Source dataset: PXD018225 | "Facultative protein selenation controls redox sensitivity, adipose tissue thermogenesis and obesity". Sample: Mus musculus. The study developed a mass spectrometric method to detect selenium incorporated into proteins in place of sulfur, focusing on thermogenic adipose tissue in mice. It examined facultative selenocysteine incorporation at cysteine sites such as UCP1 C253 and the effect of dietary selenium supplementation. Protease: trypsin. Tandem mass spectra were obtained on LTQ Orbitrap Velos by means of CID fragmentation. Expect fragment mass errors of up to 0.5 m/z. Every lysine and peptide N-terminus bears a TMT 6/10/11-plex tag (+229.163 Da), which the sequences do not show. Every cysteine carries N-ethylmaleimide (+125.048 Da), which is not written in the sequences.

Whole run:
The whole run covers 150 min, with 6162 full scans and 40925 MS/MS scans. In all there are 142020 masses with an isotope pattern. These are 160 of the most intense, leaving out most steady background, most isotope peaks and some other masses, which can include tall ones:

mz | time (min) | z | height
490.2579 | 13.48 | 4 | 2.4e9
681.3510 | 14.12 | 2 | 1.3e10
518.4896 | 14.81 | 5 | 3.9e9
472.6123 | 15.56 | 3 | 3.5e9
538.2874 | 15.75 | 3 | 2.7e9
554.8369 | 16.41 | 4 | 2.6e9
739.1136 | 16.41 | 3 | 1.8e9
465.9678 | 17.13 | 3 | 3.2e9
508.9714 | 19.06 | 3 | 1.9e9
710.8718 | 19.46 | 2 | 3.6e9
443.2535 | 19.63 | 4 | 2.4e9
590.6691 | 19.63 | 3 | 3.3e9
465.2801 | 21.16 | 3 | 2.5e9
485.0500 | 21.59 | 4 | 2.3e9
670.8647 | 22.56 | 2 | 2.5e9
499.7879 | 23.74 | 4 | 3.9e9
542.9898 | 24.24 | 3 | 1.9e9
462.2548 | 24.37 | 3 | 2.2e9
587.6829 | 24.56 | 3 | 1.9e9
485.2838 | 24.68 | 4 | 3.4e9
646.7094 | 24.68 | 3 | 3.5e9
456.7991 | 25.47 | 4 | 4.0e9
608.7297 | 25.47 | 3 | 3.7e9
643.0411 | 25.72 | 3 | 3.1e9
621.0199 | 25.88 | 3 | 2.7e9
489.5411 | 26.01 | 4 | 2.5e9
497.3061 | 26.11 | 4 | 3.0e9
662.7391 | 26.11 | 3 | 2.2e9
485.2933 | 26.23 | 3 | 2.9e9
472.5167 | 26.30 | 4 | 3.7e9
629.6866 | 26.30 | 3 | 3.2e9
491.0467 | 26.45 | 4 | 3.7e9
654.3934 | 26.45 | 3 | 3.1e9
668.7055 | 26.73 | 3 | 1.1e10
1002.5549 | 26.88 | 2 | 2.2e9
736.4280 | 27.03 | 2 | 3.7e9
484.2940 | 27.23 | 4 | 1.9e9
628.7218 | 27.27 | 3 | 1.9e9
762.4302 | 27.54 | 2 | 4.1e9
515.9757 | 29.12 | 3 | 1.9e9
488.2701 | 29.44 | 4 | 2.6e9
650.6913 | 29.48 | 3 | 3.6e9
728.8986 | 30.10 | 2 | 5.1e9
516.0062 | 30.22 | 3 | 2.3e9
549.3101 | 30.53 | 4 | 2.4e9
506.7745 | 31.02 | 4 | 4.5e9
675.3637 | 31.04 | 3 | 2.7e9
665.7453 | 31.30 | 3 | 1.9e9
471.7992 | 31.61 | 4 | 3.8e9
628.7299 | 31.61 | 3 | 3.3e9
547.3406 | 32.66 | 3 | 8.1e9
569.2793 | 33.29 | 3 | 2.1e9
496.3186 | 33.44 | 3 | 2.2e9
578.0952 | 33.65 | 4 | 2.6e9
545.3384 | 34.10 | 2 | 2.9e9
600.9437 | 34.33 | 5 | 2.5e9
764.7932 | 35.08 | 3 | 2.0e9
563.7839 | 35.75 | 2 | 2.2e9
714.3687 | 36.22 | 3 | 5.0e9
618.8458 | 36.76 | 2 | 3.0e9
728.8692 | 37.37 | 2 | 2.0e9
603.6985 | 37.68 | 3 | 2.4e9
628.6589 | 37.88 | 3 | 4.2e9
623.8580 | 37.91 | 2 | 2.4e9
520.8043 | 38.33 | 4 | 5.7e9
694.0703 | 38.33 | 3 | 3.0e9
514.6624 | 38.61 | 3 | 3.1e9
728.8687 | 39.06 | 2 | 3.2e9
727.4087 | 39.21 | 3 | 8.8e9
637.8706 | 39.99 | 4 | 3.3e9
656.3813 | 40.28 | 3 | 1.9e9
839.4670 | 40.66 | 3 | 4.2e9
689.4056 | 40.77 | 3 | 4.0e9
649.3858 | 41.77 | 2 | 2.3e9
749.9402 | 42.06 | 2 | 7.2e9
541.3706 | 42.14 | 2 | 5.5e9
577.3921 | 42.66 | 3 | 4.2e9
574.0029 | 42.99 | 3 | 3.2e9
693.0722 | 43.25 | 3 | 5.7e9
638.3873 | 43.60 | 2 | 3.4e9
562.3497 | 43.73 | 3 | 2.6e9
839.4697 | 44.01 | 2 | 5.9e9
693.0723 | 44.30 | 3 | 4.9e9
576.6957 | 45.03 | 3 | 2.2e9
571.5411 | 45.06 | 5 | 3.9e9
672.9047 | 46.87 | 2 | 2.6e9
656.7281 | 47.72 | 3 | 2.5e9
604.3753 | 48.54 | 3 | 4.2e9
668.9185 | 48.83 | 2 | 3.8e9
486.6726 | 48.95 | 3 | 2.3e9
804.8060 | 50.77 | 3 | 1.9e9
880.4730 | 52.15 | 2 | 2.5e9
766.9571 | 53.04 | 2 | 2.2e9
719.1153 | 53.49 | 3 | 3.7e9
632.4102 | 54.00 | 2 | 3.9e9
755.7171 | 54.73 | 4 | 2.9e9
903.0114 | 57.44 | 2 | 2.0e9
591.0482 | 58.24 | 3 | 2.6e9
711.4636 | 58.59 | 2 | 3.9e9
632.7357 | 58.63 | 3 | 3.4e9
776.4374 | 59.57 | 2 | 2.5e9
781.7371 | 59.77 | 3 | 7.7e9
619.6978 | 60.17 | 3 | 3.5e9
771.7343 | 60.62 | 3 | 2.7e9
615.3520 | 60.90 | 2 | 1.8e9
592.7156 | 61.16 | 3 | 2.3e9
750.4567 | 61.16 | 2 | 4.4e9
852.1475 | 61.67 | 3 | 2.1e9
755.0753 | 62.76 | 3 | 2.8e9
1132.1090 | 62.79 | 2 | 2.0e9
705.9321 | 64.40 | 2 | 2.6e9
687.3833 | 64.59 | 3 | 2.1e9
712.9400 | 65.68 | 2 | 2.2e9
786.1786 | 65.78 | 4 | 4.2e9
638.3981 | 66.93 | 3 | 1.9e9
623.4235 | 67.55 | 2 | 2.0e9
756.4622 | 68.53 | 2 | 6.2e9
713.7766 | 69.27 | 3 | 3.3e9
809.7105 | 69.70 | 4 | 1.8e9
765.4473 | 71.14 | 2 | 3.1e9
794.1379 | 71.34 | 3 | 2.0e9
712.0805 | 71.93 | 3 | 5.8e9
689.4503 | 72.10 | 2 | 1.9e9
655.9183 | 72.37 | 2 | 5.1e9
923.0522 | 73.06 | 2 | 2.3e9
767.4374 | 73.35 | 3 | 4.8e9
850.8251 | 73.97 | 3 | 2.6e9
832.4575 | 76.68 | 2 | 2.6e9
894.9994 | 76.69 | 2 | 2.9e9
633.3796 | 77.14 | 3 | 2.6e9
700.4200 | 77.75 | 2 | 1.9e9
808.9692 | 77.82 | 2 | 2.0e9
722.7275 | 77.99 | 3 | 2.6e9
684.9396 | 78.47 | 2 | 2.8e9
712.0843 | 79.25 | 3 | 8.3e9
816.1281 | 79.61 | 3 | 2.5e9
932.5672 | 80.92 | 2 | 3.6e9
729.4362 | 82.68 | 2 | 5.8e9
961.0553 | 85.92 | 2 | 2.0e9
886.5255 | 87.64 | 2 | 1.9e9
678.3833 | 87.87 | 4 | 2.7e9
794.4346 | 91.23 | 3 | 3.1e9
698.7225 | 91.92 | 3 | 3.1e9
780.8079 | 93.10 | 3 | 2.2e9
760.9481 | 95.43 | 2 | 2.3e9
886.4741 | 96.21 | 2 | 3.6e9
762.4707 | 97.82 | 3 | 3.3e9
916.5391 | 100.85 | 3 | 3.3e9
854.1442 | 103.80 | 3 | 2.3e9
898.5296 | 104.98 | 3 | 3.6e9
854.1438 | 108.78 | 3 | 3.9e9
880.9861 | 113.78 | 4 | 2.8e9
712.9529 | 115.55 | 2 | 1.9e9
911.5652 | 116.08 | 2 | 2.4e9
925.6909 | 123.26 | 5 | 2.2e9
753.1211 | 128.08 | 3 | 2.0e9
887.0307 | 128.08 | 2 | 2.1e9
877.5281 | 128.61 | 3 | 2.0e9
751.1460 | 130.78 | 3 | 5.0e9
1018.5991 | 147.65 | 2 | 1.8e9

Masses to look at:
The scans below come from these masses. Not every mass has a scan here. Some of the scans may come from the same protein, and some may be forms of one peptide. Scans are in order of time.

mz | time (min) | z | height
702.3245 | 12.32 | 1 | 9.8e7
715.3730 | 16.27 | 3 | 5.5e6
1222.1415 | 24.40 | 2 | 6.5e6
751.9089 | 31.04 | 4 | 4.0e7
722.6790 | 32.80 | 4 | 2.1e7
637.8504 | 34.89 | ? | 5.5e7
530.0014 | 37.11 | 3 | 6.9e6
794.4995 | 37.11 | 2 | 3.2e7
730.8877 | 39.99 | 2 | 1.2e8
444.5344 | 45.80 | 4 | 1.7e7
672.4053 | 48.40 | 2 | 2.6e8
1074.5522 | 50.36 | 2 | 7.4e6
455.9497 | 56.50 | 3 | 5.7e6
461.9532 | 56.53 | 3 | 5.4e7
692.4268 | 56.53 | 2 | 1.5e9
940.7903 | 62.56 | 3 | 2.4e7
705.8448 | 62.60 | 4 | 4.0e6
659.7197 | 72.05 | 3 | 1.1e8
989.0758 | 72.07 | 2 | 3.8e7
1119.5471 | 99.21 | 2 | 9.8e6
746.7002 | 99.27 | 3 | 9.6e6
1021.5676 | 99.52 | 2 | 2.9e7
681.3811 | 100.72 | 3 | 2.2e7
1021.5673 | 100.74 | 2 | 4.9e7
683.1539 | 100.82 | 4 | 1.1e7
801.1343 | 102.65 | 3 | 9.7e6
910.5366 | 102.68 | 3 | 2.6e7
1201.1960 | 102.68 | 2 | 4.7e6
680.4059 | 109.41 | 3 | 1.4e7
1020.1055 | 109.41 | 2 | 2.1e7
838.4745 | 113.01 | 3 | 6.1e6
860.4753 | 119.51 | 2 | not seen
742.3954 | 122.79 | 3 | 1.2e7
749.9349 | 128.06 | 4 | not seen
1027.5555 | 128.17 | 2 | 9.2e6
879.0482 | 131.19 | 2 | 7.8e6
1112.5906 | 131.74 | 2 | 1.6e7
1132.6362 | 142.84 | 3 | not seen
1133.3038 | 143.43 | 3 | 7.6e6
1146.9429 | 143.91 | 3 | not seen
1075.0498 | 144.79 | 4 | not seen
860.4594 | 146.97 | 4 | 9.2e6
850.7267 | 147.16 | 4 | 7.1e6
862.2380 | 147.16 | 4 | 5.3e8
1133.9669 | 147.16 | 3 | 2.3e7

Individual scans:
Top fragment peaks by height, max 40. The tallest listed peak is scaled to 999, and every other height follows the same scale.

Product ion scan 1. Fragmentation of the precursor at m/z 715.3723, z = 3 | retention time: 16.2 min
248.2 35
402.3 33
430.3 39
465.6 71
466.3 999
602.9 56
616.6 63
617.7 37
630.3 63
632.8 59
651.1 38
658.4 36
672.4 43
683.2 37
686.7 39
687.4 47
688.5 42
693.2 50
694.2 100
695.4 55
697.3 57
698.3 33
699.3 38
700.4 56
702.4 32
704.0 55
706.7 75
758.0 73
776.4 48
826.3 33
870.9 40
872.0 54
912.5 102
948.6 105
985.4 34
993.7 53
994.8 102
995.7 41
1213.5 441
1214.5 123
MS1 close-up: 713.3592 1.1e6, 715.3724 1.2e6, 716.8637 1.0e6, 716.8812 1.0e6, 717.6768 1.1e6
Rank 1: GDKGDPGFPGQPGM[+15.9949]PGR
Posterior probability: 0.90
Peak annotations: b2+ = 402.3, b5++ = 466.3, y6+ = 630.3, y14++ = 693.2, b10++ = 694.2, b11++ = 758.0, y15++ = 872.0, y9+ = 912.5, b16++ = 985.4, y12+ = 1213.5, y12+ M+1 = 1214.5

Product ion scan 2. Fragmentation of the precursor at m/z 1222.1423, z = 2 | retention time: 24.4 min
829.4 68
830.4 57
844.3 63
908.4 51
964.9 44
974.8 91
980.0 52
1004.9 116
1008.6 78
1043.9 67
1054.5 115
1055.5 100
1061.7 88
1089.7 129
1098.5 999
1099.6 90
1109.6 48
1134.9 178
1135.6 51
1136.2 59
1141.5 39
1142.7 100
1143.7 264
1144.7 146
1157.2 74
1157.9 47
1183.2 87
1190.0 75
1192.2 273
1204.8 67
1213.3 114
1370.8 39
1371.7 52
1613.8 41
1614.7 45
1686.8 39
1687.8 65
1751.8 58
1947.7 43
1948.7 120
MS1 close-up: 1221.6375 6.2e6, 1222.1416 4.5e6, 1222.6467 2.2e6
Rank 1: none found

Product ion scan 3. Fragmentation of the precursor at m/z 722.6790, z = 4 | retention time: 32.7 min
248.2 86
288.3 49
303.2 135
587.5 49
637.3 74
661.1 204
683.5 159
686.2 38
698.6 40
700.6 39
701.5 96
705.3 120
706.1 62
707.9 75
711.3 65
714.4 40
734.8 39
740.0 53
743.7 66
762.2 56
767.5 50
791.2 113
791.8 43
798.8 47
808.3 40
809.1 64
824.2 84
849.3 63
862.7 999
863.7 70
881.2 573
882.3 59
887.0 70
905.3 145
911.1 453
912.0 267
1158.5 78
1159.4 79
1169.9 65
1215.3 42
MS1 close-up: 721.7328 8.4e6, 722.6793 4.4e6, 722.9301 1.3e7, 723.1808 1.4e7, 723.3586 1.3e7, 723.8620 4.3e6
Rank 1: unidentified

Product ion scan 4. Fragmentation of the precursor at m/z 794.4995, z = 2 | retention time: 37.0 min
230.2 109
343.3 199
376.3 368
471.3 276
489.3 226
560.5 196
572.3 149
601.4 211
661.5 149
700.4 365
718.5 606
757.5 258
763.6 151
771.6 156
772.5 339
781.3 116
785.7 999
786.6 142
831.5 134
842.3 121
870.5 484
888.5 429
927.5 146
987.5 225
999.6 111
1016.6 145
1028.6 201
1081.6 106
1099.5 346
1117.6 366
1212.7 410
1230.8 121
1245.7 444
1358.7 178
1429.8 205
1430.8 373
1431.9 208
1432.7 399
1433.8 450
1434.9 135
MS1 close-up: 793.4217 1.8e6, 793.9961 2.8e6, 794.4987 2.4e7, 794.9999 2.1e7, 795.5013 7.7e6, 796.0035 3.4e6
Rank 1: LQTQGLGTALK
Posterior probability: 0.99
Peak annotations: b1+ = 343.3, y1+ = 376.3, b2+ = 471.3, y2+ = 489.3, y3+ = 560.5, b3+ = 572.3, y4+ = 661.5, b4+ = 700.4, y5+ = 718.5, b5+ = 757.5, prec-H2O++ = 785.7, y6+ = 831.5, b6+ = 870.5, y7+ = 888.5, b7+ = 927.5, y8-NH3+ = 999.6, y8+ = 1016.6, b8+ = 1028.6, b9-H2O+ = 1081.6, b9+ = 1099.5, y9+ = 1117.6, b10+ = 1212.7, y10+ = 1245.7

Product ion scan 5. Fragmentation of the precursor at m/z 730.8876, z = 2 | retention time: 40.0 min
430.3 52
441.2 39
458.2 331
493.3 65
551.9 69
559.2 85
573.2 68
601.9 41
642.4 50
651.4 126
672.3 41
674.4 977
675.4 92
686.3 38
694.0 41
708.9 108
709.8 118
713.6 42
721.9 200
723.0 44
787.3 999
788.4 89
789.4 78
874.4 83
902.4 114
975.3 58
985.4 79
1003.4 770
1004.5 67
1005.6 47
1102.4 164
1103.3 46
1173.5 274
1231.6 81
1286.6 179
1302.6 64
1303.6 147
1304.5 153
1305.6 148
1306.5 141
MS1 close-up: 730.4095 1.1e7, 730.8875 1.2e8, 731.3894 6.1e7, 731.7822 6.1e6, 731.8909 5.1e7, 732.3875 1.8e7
Rank 1: CTLDSEVALR
Posterior probability: 0.99
Peak annotations: a1+ = 430.3, y4-NH3+ = 441.2, y4+ or b1+ = 458.2, y9-H2O++ = 493.3, b2+ = 559.2, b3+ = 672.3, y6+ = 674.4, y6+ M+1 = 675.4, prec-H2O++ = 721.9, b4+ = 787.3, b4+ M+1 = 788.4, b5+ = 874.4, y8+ = 902.4, y9+ or b6+ = 1003.4, b7+ = 1102.4, b7+ M+1 = 1103.3, b8+ = 1173.5, b9+ = 1286.6

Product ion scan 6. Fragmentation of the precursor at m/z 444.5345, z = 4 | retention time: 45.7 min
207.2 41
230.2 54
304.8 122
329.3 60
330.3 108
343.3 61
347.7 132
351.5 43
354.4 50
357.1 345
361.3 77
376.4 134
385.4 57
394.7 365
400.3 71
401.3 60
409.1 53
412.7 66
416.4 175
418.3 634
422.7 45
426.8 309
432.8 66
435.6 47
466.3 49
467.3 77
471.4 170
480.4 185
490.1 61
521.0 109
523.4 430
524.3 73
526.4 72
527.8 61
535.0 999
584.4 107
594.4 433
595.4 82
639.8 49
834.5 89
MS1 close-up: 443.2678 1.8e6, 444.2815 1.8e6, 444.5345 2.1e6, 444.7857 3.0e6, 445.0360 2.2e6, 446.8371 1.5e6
Rank 1: IHQLLPHIAFK
Posterior probability: 0.99
Peak annotations: b3++ = 304.8, b1+ = 343.3, y4++ = 354.4, b7+++ = 357.1, b4++ = 361.3, y1+ = 376.4, b8+++ = 394.7, b6++ = 466.3, y6++ = 471.4, b2+ = 480.4, y2+ = 523.4, y2+ M+1 = 524.3, y7++ = 527.8, b7++ = 535.0, y8++ = 584.4, y3+ = 594.4, y3+ M+1 = 595.4, b5+ = 834.5

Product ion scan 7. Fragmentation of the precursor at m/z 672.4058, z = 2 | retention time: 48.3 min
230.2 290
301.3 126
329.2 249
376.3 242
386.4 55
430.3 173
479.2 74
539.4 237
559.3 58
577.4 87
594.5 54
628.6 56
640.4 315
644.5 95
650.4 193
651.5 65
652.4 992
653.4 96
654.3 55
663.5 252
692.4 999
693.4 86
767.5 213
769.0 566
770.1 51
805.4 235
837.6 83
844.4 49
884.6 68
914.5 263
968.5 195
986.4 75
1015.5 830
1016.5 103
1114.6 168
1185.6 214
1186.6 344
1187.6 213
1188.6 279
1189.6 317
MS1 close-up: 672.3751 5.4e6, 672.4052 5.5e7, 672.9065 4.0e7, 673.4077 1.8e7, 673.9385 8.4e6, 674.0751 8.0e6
Rank 1: VTFDLYK
Posterior probability: 0.99
Peak annotations: a1+ = 301.3, b1+ = 329.2, y1+ = 376.3, b2+ = 430.3, y2+ = 539.4, b3-H2O+ = 559.3, b3+ = 577.4, y3+ = 652.4, y3+ M+1 = 653.4, prec-H2O++ = 663.5, b4+ = 692.4, b4+ M+1 = 693.4, y4+ = 767.5, b5+ = 805.4, y5+ = 914.5, b6+ = 968.5, y6+ = 1015.5, y6+ M+1 = 1016.5

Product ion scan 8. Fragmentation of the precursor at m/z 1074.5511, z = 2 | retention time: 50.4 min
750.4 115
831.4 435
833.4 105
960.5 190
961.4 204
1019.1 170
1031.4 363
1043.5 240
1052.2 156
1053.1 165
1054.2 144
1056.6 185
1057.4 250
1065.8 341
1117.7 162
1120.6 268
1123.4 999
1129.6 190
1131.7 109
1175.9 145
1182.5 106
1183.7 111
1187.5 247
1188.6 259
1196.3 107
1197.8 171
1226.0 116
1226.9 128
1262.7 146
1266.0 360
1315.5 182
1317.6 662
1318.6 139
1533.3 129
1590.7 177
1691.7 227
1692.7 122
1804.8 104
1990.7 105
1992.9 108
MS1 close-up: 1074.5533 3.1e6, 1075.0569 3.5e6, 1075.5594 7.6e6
Rank 1: NITGTDEQVQQAMQSLR
Posterior probability: 0.99
Peak annotations: b6+ = 831.4, y7+ = 833.4, b7+ = 960.5, y8+ = 961.4, y9-NH3+ = 1043.5, prec-H2O++ = 1065.8, b9+ = 1187.5, y10+ = 1188.6, b10+ = 1315.5, y11+ = 1317.6, y11+ M+1 = 1318.6, y14+ = 1590.7, y15+ = 1691.7, y15+ M+1 = 1692.7, y16+ = 1804.8

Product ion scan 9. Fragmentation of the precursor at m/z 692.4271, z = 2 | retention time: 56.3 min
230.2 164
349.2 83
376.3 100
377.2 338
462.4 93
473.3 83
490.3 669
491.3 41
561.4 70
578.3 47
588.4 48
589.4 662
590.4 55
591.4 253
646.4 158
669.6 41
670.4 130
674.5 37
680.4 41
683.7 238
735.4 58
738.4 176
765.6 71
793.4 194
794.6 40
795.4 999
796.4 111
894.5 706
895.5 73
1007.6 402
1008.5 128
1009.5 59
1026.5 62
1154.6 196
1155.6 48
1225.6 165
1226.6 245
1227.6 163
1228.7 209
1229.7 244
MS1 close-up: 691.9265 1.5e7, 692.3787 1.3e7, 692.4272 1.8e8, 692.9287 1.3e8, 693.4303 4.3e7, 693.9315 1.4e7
Rank 1: FLVGFTNK
Posterior probability: 0.99
Peak annotations: a1+ = 349.2, y1+ = 376.3, b1+ = 377.2, a2+ = 462.4, y2-NH3+ or b2-NH3+ = 473.3, y2+ or b2+ = 490.3, a3+ = 561.4, b3+ = 589.4, b3+ M+1 = 590.4, y3+ = 591.4, b4+ = 646.4, prec-H2O++ = 683.7, y4+ = 738.4, a5+ = 765.6, b5+ = 793.4, b5+ M+1 = 794.6, y5+ = 795.4, y5+ M+1 = 796.4, y6+ = 894.5, y6+ M+1 = 895.5, y7+ = 1007.6

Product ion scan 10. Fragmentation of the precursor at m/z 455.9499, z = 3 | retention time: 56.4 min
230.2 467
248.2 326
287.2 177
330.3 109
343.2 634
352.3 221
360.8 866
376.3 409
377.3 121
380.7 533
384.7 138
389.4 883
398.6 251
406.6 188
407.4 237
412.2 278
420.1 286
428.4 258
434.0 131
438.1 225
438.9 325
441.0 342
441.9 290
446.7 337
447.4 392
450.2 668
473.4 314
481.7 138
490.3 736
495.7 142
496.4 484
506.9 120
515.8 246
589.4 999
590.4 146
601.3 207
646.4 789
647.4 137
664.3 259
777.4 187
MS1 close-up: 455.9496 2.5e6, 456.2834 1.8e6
Relative to scan 9, the neutral mass is about 18.01 Da lighter. The peaks in common include scan 9's b3+, b4+ and y1+. Shifted by that mass: that scan's y5+ to 777.4.
Rank 1: FLVGFT[-18.0106]NK
Posterior probability: 0.90
Peak annotations: y3++ = 287.2, y4++ = 360.8, y1+ = 376.3, y5++ = 389.4, y6++ or b6++ = 438.9, prec-H2O+++ = 450.2, y2+ or b2+ = 490.3, b7++ or y7++ = 495.7, b3+ = 589.4, b3+ M+1 = 590.4, b4+ = 646.4, b4+ M+1 = 647.4, y5+ = 777.4

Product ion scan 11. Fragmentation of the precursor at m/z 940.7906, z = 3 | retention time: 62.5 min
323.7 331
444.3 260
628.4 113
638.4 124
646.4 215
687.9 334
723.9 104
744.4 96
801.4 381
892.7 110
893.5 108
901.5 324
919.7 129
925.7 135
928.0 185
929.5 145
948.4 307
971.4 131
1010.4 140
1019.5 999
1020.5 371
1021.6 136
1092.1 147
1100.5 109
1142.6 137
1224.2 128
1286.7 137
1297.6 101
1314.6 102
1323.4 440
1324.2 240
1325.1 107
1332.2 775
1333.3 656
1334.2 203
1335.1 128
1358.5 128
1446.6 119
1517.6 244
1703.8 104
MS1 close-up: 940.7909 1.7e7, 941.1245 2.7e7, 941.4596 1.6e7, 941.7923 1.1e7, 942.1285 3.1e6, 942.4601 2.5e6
Rank 1: GSYTYFAPSNEAWENLDSDIRR
Posterior probability: 0.99
Peak annotations: y5++ = 323.7, y3+ = 444.3, y5-H2O+ = 628.4, b4+ = 638.4, y5+ = 646.4, y11++ = 687.9, b11++ = 723.9, b5+ = 801.4, y15-H2O++ = 892.7, y15++ = 901.5, y16-H2O++ = 928.0, b6+ = 948.4, y17++ = 1010.4, b7+ = 1019.5, b7+ M+1 = 1020.5, y18++ = 1092.1, y9-NH3+ = 1100.5, y19++ = 1142.6, y20++ = 1224.2, y10-NH3+ = 1286.7, b21-H2O++ = 1314.6, b21++ = 1323.4, b11+ = 1446.6, b12+ = 1517.6, b13+ = 1703.8

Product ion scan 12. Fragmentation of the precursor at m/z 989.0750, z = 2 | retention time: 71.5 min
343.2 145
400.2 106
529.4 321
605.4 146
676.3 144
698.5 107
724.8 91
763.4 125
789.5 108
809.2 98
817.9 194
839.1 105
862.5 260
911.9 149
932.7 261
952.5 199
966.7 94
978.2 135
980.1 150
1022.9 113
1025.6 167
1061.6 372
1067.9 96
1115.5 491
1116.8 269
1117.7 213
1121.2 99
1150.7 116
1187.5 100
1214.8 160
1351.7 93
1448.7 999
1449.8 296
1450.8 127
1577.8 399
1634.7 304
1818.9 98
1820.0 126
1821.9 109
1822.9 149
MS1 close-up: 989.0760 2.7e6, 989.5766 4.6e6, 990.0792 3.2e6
Rank 1: IWPHVYSFLQTK
Posterior probability: 0.99
Peak annotations: b1+ = 343.2, b2+ = 529.4, y3+ = 605.4, y9++ = 676.3, y10++ = 724.8, b4+ = 763.4, y11++ = 817.9, b5+ = 862.5, y6+ = 952.5, prec-H2O++ = 980.1, b6+ = 1025.6, y7+ = 1115.5, y8+ = 1214.8, y9+ = 1351.7, y10+ = 1448.7, y10+ M+1 = 1449.8, y11+ = 1634.7

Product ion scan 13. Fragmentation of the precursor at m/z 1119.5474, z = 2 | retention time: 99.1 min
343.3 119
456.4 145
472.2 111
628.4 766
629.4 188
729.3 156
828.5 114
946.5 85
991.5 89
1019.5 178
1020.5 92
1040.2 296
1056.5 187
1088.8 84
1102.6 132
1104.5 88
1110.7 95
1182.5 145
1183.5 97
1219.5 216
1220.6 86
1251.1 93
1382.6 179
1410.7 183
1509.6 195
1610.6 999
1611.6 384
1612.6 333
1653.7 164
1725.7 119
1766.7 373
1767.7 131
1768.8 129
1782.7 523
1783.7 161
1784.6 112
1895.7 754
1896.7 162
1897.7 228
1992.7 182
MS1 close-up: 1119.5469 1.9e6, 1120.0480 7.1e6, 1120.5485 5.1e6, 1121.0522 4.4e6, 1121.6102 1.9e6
Rank 1: ILGDCYYCVSGLPEAR
Posterior probability: 0.99
Peak annotations: b1+ = 343.3, b2+ = 456.4, y4+ = 472.2, b4+ = 628.4, b4+ M+1 = 629.4, y7+ = 729.3, y8+ = 828.5, a6+ = 991.5, b6+ = 1019.5, b6+ M+1 = 1020.5, y9+ = 1056.5, prec-H2O++ = 1110.7, b7+ = 1182.5, b7+ M+1 = 1183.5, y10+ = 1219.5, y10+ M+1 = 1220.6, y11+ = 1382.6, b8+ = 1410.7, b9+ = 1509.6, y12+ = 1610.6, y12+ M+1 = 1611.6, b11+ = 1653.7, y13+ = 1725.7, b12+ = 1766.7, b12+ M+1 = 1767.7, y14+ = 1782.7, y14+ M+1 = 1783.7, y15+ = 1895.7, y15+ M+1 = 1896.7

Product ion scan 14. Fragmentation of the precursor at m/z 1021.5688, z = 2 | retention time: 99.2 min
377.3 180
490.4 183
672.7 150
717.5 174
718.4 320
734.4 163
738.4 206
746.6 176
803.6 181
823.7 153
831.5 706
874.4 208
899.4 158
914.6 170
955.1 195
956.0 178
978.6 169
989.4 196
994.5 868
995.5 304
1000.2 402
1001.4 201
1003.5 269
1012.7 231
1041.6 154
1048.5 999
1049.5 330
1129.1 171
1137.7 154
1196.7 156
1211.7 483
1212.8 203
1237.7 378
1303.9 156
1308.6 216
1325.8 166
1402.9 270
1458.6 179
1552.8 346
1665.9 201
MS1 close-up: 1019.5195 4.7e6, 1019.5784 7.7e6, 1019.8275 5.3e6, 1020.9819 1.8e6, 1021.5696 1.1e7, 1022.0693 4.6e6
Rank 1: FICIYPAYLNNK
Posterior probability: 0.99
Peak annotations: b1+ = 377.3, y2+ or b2+ = 490.4, y4+ = 717.5, b3+ = 718.4, b4+ = 831.5, b5+ = 994.5, b5+ M+1 = 995.5, prec-H2O++ = 1012.7, y7+ = 1048.5, y7+ M+1 = 1049.5, y8+ = 1211.7, y8+ M+1 = 1212.8, b8+ = 1325.8, y10+ = 1552.8, y11+ = 1665.9

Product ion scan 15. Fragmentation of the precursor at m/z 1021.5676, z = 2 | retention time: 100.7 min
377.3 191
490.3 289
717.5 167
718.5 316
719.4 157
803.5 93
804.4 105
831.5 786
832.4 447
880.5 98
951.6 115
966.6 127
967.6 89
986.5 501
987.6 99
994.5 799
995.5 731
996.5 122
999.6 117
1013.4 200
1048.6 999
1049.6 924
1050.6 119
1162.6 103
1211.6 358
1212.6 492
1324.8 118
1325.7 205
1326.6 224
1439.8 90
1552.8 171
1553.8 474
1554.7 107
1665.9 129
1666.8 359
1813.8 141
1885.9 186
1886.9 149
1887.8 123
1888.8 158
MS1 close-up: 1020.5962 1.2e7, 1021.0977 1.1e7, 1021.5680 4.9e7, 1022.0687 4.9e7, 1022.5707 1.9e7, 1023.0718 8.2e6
Same precursor as scan 14, but 2 min later. Shared peaks include scan 14's b3+, b4+, b5+, b8+, y4+, y7+, y8+ and y11+.
Rank 1: FICIYPAYLNNK
Posterior probability: 0.99
Peak annotations: b1+ = 377.3, y2+ or b2+ = 490.3, y4+ = 717.5, b3+ = 718.5, b3+ M+1 = 719.4, a4+ = 803.5, b4+ = 831.5, b4+ M+1 = 832.4, y5+ = 880.5, y6+ = 951.6, a5+ = 966.6, b5+ = 994.5, y7+ = 1048.6, b7+ = 1162.6, y8+ = 1211.6, y9+ = 1324.8, b8+ = 1325.7, y10+ or b10+ = 1552.8, y11+ = 1665.9, b11+ = 1666.8

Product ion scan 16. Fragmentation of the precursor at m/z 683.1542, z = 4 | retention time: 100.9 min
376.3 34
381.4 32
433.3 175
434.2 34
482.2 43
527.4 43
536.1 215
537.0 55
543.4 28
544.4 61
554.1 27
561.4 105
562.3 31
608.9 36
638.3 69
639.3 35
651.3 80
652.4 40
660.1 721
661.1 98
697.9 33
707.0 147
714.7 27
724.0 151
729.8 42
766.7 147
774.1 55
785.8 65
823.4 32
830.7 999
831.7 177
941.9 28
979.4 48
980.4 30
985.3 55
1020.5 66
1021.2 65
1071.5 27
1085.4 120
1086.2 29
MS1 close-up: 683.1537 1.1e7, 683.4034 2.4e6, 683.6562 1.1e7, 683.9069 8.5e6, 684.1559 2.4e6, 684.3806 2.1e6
Rank 1: no peptide assigned

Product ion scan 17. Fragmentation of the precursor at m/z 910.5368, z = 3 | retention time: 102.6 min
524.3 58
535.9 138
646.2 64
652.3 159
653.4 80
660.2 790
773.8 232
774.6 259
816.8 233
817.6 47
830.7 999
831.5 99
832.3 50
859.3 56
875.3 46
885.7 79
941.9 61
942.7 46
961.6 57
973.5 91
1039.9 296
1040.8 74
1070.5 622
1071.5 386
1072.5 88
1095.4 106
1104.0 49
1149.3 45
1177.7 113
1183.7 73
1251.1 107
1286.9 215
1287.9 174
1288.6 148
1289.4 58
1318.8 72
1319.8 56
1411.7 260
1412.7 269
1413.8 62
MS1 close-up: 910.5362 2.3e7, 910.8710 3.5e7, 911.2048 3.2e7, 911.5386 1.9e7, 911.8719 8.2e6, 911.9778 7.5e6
Rank 1: FFQPVLKPMLPPD[-18.0106]AFQGK
Posterior probability: 0.80
Peak annotations: b2+ = 524.3, y8++ = 535.9, b3+ = 652.3, b3+ M+1 = 653.4, b7++ = 660.2, b9++ = 773.8, b10++ = 830.7, b6+ = 961.6, y7+ = 973.5, y15++ = 1039.9, y8+ = 1070.5, y8+ M+1 = 1071.5, b16++ = 1149.3, b17++ or y17++ = 1177.7, y9+ = 1183.7, b7+ = 1318.8, b7+ M+1 = 1319.8, y11+ = 1411.7, y11+ M+1 = 1412.7

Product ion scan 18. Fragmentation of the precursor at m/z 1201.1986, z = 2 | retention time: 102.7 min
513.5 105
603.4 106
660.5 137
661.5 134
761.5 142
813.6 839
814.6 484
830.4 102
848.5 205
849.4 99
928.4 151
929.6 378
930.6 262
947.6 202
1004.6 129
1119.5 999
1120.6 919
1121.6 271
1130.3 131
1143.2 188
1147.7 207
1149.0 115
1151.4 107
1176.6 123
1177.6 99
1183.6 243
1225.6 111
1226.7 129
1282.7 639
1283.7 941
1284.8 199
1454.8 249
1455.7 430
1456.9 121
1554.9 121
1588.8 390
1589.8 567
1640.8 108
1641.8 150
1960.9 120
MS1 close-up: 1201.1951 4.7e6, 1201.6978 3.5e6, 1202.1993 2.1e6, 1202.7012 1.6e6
Rank 1: VLAFTSVGDGPLSDPIQVK
Posterior probability: 0.99
Peak annotations: b3+ = 513.5, y3+ = 603.4, b4+ = 660.5, b5+ = 761.5, y5+ = 813.6, y5+ M+1 = 814.6, b6-H2O+ = 830.4, b6+ = 848.5, b6+ M+1 = 849.4, y6+ = 928.4, b7-H2O+ = 929.6, b7-H2O+ M+1 = 930.6, b7+ = 947.6, b8+ = 1004.6, b9+ = 1119.5, b10+ = 1176.6, b10+ M+1 = 1177.6, y9+ = 1225.6, y10+ = 1282.7, y12+ = 1454.8, b13-H2O+ = 1455.7, b13-H2O+ M+1 = 1456.9, b14+ = 1588.8, y14+ = 1640.8

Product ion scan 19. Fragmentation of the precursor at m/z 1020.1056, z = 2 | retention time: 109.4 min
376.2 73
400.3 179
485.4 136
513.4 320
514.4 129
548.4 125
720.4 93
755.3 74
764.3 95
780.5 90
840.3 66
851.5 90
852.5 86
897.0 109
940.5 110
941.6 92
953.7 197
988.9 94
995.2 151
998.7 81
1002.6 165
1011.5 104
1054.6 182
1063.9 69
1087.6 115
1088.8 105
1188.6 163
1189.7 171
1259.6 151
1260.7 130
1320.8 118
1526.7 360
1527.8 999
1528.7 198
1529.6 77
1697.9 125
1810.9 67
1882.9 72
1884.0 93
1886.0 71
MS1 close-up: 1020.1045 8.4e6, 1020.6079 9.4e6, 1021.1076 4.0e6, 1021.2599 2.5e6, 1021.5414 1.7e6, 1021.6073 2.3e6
Rank 1: LGLPGLATFGYSLSGK
Posterior probability: 0.99
Peak annotations: y1+ = 376.2, b2+ = 400.3, a3+ = 485.4, b3+ = 513.4, b3+ M+1 = 514.4, y5+ = 720.4, y13++ = 764.3, b6+ = 780.5, b7+ = 851.5, y7+ = 940.5, y8+ = 1087.6, y9+ = 1188.6, y10+ = 1259.6, y10+ M+1 = 1260.7, y13+ = 1526.7

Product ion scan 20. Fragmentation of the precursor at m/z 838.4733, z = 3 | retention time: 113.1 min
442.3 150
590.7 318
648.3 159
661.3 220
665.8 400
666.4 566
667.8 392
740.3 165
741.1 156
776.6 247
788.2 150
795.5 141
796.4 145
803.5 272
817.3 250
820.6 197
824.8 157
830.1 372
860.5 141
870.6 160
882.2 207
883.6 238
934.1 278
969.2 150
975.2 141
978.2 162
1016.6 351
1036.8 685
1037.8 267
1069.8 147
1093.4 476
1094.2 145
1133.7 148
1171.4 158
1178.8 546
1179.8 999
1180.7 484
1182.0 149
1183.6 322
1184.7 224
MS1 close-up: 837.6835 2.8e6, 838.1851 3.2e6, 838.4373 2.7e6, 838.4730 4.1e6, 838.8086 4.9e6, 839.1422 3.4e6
Rank 1: VLPFFERPDFQLFTGNK
Posterior probability: 0.80
Peak annotations: b2+ = 442.3, y4+ = 648.3, b9++ = 665.8, y11++ = 776.6, y5+ = 795.5, b11++ = 803.5, b14-H2O++ = 975.2, y15++ or y7+ = 1036.8, b16++ = 1069.8, y16++ = 1093.4, y8+ = 1183.6, y8+ M+1 = 1184.7

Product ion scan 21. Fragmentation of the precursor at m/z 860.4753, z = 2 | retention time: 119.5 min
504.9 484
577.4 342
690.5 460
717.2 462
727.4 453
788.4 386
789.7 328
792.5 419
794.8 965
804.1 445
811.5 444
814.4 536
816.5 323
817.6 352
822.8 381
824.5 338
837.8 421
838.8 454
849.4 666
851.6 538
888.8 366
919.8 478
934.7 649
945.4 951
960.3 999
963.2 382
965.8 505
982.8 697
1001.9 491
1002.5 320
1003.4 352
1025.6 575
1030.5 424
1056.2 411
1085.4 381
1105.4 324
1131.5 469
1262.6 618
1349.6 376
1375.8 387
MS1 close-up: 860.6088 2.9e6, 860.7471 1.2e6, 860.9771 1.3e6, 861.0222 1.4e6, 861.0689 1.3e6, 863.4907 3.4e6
Rank 1: DLMTTLSNMLPVR
Posterior probability: 0.99
Peak annotations: b4+ = 690.5, y7+ = 816.5, prec-H2O++ = 851.6, y9+ = 1030.5, b8+ = 1105.4, y10+ = 1131.5, y11+ = 1262.6, b10+ = 1349.6, y12+ = 1375.8

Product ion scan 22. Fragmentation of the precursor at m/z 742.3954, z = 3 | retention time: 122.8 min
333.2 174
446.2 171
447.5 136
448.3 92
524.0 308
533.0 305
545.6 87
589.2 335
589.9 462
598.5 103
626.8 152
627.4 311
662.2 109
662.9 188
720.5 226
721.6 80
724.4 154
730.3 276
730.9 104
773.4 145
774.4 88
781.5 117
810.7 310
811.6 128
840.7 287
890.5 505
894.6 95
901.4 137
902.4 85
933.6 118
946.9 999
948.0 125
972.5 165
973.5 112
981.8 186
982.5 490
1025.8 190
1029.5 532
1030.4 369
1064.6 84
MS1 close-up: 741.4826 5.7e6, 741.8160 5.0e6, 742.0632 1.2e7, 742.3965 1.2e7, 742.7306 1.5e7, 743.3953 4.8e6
Rank 1: AMTTFLSTLGAQ[+0.9840]CVIASR
Posterior probability: 0.70
Other candidates: AMTTFLSTLGAQCVIASR selected as M+1 - 0.10
A deamidated peptide is hard to tell from a heavier isotope of the unmodified one.
Peak annotations for the leading candidate: y3+ = 333.2, y4+ = 446.2, b9-H2O++ = 589.2, b9++ = 598.5, b10++ = 626.8, y6+ = 773.4, y6+ M+1 = 774.4, b5+ = 781.5, b14++ = 890.5, b6+ = 894.6, y7+ = 902.4, b15++ = 946.9, y8+ = 973.5, b16++ = 982.5, b8-H2O+ = 1064.6

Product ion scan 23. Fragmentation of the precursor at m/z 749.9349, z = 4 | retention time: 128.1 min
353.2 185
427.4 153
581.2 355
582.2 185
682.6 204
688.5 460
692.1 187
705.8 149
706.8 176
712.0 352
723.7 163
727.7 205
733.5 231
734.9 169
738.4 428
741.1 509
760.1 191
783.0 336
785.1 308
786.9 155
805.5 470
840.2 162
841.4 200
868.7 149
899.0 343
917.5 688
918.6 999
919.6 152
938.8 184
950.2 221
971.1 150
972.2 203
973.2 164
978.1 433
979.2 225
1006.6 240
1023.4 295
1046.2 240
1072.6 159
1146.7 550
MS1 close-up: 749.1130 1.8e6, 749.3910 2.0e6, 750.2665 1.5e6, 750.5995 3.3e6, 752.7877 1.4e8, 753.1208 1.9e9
Rank 1: none found

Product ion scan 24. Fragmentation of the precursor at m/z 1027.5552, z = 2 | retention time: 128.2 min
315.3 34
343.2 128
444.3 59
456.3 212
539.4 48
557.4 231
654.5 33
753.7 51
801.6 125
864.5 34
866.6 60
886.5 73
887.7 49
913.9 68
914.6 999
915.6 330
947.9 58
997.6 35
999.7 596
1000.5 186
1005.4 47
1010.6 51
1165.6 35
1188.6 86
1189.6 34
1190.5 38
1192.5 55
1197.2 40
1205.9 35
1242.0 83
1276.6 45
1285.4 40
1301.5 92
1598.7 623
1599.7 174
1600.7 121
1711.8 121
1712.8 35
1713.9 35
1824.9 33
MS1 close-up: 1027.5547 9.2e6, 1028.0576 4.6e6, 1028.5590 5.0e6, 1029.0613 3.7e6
Rank 1: LLPSLICATCINASR
Posterior probability: 0.90
Peak annotations: a1+ = 315.3, b1+ = 343.2, b2+ = 456.3, b5+ = 753.7, b6+ = 866.6, b8+ = 1165.6, y9+ = 1188.6, y9+ M+1 = 1189.6, y10+ = 1301.5, y13+ = 1598.7, y13+ M+1 = 1599.7, y14+ = 1711.8, y14+ M+1 = 1712.8

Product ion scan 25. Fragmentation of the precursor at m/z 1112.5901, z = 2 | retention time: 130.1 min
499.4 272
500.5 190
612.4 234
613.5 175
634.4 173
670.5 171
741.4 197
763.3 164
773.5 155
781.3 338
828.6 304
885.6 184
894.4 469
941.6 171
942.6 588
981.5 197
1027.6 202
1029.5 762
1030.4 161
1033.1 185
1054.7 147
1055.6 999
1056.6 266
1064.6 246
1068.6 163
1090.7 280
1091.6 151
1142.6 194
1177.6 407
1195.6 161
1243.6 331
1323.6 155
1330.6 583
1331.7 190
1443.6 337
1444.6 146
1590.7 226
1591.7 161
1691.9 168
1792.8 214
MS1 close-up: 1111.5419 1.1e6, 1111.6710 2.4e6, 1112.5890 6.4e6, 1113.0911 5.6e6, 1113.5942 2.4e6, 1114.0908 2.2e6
Rank 1: AMTTFLSTLGAQCVIASR
Posterior probability: 0.99
Peak annotations: b4+ = 634.4, b5-H2O+ = 763.3, y6+ = 773.5, b5+ = 781.3, b6+ = 894.4, b7+ = 981.5, y9+ = 1029.5, y9+ M+1 = 1030.4, b8-H2O+ = 1064.6, y10+ = 1142.6, b9-H2O+ = 1177.6, b9+ = 1195.6, y11+ = 1243.6, b11+ = 1323.6, y12+ = 1330.6, y12+ M+1 = 1331.7, y13+ = 1443.6, y13+ M+1 = 1444.6, y14+ = 1590.7, y14+ M+1 = 1591.7, y15+ = 1691.9, y16+ = 1792.8

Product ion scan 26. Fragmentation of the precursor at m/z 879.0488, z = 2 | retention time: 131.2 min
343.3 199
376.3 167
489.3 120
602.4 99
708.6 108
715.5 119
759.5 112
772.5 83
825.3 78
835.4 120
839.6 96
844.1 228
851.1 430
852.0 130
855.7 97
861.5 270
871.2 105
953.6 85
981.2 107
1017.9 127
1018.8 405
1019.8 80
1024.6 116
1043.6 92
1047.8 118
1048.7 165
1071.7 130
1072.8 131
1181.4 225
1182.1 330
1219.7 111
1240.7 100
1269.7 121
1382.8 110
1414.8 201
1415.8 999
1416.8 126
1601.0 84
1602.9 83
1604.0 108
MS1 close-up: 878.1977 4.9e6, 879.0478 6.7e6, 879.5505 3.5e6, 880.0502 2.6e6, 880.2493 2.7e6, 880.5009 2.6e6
Rank 1: LPVFCQLILK
Posterior probability: 0.99
Peak annotations: b1+ = 343.3, y1+ = 376.3, y2+ = 489.3, y3+ = 602.4, y4+ = 715.5, y5-H2O+ = 825.3, b6-H2O+ = 1024.6, y6+ = 1071.7, a8+ = 1240.7, y9+ = 1414.8

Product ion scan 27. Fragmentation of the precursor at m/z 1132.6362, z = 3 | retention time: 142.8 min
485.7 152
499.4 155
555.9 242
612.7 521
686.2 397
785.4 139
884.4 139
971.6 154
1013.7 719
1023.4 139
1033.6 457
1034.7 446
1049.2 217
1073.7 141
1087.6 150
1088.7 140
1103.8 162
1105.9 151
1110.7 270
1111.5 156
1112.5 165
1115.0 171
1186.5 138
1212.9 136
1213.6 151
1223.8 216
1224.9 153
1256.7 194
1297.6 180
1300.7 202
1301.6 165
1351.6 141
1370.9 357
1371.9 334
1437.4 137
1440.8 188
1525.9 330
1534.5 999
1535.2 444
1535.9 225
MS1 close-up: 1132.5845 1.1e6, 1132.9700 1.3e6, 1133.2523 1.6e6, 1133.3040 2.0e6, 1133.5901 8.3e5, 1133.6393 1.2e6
Rank 1: SKLPILIFPEGTCINNTSVMMFK
Posterior probability: 0.99
Peak annotations: b5++ = 499.4, b6++ = 555.9, b7++ = 612.7, b8++ = 686.2, y4+ = 785.4, y5+ = 884.4, y6+ = 971.6, y15++ = 1013.7, b15++ = 1105.9, b6+ = 1110.7, b6+ M+1 = 1111.5, y8+ = 1186.5, b17++ = 1213.6, b7+ = 1223.8, b7+ M+1 = 1224.9, y19++ or b18++ = 1256.7, y9+ = 1300.7, y9+ M+1 = 1301.6, b8+ = 1370.9, b21++ = 1437.4

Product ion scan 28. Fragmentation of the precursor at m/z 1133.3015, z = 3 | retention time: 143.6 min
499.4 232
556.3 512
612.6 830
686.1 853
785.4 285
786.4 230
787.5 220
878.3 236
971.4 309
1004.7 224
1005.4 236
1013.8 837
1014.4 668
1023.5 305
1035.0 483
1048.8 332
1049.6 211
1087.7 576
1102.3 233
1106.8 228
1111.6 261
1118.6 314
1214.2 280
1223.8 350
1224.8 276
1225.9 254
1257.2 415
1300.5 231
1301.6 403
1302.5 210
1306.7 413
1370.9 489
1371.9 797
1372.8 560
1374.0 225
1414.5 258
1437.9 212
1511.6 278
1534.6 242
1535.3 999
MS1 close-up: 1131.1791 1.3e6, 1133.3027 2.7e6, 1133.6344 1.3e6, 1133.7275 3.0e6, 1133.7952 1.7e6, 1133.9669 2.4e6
Rank 1: SKLPILIFPEGTCIN[+0.9840]NTSVMMFK selected as M+1
Posterior probability: 0.50
Other candidates: SKLPILIFPEGTCINN[+0.9840]TSVMMFK selected as M+1 - 0.35
Peak annotations for the leading candidate: b5++ = 499.4, b7++ = 612.6, b8++ = 686.1, y4+ = 785.4, b12++ = 878.3, y6+ = 971.4, y15-NH3++ or y15-H2O++ = 1005.4, y15++ = 1013.8, b14++ = 1048.8, y16++ = 1087.7, b7+ = 1223.8, b7+ M+1 = 1224.8, y19++ or b18++ = 1257.2, y9+ = 1301.6, y9+ M+1 = 1302.5, b19++ = 1306.7, b8+ = 1370.9, b21++ = 1437.9, b22++ = 1511.6

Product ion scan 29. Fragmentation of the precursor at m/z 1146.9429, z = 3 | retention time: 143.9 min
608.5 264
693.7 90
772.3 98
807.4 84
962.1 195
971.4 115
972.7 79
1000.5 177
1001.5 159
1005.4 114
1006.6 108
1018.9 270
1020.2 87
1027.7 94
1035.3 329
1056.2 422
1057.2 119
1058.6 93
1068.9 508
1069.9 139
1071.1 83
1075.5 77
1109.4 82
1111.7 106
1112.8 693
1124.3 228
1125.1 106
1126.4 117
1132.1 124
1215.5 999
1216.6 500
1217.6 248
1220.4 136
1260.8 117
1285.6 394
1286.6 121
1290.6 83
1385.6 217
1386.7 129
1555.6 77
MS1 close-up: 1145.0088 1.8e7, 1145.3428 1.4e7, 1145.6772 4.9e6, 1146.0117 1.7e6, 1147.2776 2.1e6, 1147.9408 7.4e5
Rank 1: N[+0.9840]GDGVVDIGELQQGLQSLGIPLGQDAEEK
Posterior probability: 0.75
Peak annotations: y9++ = 608.5, b6+ = 772.3, b14++ = 807.4, b17-H2O++ = 962.1, b17++ = 971.4, b8+ = 1000.5, y7+ = 1005.4, b18++ = 1027.7, b19++ = 1056.2, b20++ = 1112.8, y9+ = 1215.5, y9+ M+1 = 1216.6, y21++ = 1220.4, y11+ = 1385.6, y11+ M+1 = 1386.7, b13+ = 1555.6

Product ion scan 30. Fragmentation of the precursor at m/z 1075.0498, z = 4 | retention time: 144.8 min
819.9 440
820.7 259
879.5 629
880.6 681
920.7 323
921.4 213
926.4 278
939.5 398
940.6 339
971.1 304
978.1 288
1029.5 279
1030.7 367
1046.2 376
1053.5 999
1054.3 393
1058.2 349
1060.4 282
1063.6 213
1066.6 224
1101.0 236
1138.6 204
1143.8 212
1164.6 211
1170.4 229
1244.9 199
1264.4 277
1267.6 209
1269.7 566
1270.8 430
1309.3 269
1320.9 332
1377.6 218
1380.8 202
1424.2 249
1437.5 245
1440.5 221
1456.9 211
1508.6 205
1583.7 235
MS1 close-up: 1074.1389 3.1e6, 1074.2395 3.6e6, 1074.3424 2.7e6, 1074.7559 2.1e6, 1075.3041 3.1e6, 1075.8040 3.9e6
Rank 1: none found

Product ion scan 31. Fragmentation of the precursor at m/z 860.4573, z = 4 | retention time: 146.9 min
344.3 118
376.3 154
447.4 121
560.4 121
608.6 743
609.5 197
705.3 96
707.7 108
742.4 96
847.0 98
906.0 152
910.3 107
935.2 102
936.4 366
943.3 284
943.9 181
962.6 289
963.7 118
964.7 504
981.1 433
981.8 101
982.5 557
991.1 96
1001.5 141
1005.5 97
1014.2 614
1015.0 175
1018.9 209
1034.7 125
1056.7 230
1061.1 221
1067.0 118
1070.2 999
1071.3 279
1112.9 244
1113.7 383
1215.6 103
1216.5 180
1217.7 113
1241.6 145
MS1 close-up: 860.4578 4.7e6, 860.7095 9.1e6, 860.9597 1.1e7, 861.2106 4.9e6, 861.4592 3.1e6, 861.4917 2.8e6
Rank 1: N[+0.9840]GDGVVDIGELQQGLQSLGIPLGQDAEEK
Posterior probability: 0.15
Other candidates: NGDGVVDIGELQQGLQ[+0.9840]SLGIPLGQDAEEK - 0.10; NGDGVVDIGELQ[+0.9840]QGLQSLGIPLGQDAEEK - 0.05; NGDGVVDIGELQQ[+0.9840]GLQSLGIPLGQDAEEK - 0.05
Localization is not certain.
Peak annotations for the leading candidate: y1+ = 376.3, y9++ = 608.6, y4+ = 705.3, b8-H2O+ = 982.5, y7+ = 1005.5, y18++ = 1070.2, b20++ = 1112.9, y9+ = 1215.6

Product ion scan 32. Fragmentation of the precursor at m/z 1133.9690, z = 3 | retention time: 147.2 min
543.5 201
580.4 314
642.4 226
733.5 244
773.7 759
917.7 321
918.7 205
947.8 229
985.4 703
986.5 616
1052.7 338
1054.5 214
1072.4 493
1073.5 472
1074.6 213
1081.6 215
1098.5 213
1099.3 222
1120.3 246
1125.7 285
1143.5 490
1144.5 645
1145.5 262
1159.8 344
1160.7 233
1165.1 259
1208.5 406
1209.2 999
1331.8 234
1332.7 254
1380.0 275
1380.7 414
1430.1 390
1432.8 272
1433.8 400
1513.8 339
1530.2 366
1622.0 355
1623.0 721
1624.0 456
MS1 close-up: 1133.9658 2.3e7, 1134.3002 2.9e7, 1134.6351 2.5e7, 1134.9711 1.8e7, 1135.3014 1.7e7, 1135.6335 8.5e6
Rank 1: LSLVCDSAPGPITMDLTGDLEALKK
Posterior probability: 0.90
Peak annotations: b3+ = 543.5, y6++ = 580.4, b4+ = 642.4, y2+ = 733.5, y4+ = 917.7, y4+ M+1 = 918.7, b6+ = 985.4, b7-H2O+ or b18-H2O++ = 1054.5, b7+ = 1072.4, b8+ = 1143.5, y6+ = 1159.8, y6+ M+1 = 1160.7, y18++ = 1165.1, y19++ = 1208.5, y8+ = 1331.8, y21++ = 1380.0, y9+ = 1432.8

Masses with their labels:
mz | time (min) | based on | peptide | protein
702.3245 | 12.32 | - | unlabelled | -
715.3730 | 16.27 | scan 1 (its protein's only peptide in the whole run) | GDKGDPGFPGQPGM[+15.9949]PGR | Col4a1 (rests on one peptide)
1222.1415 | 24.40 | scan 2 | unlabelled | -
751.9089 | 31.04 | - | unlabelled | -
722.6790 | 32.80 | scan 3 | unlabelled | -
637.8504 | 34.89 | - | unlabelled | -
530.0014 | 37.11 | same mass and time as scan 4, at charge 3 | LQTQGLGTALK | Ero1a (or a close relative)
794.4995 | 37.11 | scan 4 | LQTQGLGTALK | Ero1a (or a close relative)
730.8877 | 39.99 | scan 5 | CTLDSEVALR | Oxnad1
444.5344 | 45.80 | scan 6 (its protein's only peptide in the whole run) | IHQLLPHIAFK | Eif4e3 (rests on one peptide)
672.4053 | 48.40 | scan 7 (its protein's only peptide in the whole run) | VTFDLYK | Cidec (rests on one peptide)
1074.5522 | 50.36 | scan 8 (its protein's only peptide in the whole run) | NITGTDEQVQQAMQSLR | Pus7 (rests on one peptide)
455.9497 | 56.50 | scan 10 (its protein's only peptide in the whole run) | FLVGFT[-18.0106]NK | Ssr1 (rests on one peptide)
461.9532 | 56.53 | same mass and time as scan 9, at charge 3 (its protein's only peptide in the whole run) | FLVGFTNK | Ssr1 (rests on one peptide)
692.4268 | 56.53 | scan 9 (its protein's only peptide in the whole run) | FLVGFTNK | Ssr1 (rests on one peptide)
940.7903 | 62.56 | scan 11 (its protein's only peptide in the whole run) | GSYTYFAPSNEAWENLDSDIRR | Postn (rests on one peptide)
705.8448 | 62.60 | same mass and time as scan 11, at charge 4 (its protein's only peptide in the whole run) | GSYTYFAPSNEAWENLDSDIRR | Postn (rests on one peptide)
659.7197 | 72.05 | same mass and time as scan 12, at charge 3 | IWPHVYSFLQTK | Ak3
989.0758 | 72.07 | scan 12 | IWPHVYSFLQTK | Ak3
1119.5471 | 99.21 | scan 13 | ILGDCYYCVSGLPEAR | Adcy5 (or a close relative)
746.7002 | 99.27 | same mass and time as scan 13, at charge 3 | ILGDCYYCVSGLPEAR | Adcy5 (or a close relative)
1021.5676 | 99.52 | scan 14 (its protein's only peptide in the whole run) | FICIYPAYLNNK | Srp19 (rests on one peptide)
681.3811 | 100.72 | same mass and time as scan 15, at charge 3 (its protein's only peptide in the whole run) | FICIYPAYLNNK | Srp19 (rests on one peptide)
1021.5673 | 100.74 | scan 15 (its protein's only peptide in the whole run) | FICIYPAYLNNK | Srp19 (rests on one peptide)
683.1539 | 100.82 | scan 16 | unlabelled | -
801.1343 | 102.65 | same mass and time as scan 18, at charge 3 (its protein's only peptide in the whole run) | VLAFTSVGDGPLSDPIQVK | Ptprs (rests on one peptide)
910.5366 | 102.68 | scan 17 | FFQPVLKPMLPPD[-18.0106]AFQGK (uncertain) | Decr1, if the peptide is right
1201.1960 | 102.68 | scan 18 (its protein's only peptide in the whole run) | VLAFTSVGDGPLSDPIQVK | Ptprs (rests on one peptide)
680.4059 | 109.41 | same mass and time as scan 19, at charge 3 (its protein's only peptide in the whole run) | LGLPGLATFGYSLSGK | Itga3 (rests on one peptide)
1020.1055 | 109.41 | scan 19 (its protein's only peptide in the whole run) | LGLPGLATFGYSLSGK | Itga3 (rests on one peptide)
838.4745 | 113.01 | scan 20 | VLPFFERPDFQLFTGNK (uncertain) | Ero1a, if the peptide is right
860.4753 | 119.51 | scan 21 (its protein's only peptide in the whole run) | DLMTTLSNMLPVR | Pnpla2 (rests on one peptide)
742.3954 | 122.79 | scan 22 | AMTTFLSTLGAQ[+0.9840]CVIASR (uncertain) | Decr1, if the peptide is right
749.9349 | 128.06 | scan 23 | unlabelled | -
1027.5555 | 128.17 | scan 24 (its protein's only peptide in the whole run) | LLPSLICATCINASR | Ralgapa2 (rests on one peptide)
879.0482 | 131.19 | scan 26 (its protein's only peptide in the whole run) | LPVFCQLILK | Inf2 (rests on one peptide)
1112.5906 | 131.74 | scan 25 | AMTTFLSTLGAQCVIASR | Decr1
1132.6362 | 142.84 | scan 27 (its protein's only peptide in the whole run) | SKLPILIFPEGTCINNTSVMMFK | Gpat4 (rests on one peptide)
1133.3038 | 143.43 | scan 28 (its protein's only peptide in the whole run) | SKLPILIFPEGTCIN[+0.9840]NTSVMMFK selected as M+1 (uncertain) | Gpat4 (rests on one peptide)
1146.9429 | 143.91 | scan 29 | N[+0.9840]GDGVVDIGELQQGLQSLGIPLGQDAEEK (uncertain) | Slc25a24, if the peptide is right
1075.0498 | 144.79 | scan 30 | unlabelled | -
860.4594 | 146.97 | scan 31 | N[+0.9840]GDGVVDIGELQQGLQSLGIPLGQDAEEK (only a guess) | Slc25a24, if the peptide is right
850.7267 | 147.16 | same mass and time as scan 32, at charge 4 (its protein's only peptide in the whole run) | LSLVCDSAPGPITMDLTGDLEALKK | Arhgdib (rests on one peptide)
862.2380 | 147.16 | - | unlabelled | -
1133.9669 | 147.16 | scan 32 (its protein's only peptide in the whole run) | LSLVCDSAPGPITMDLTGDLEALKK | Arhgdib (rests on one peptide)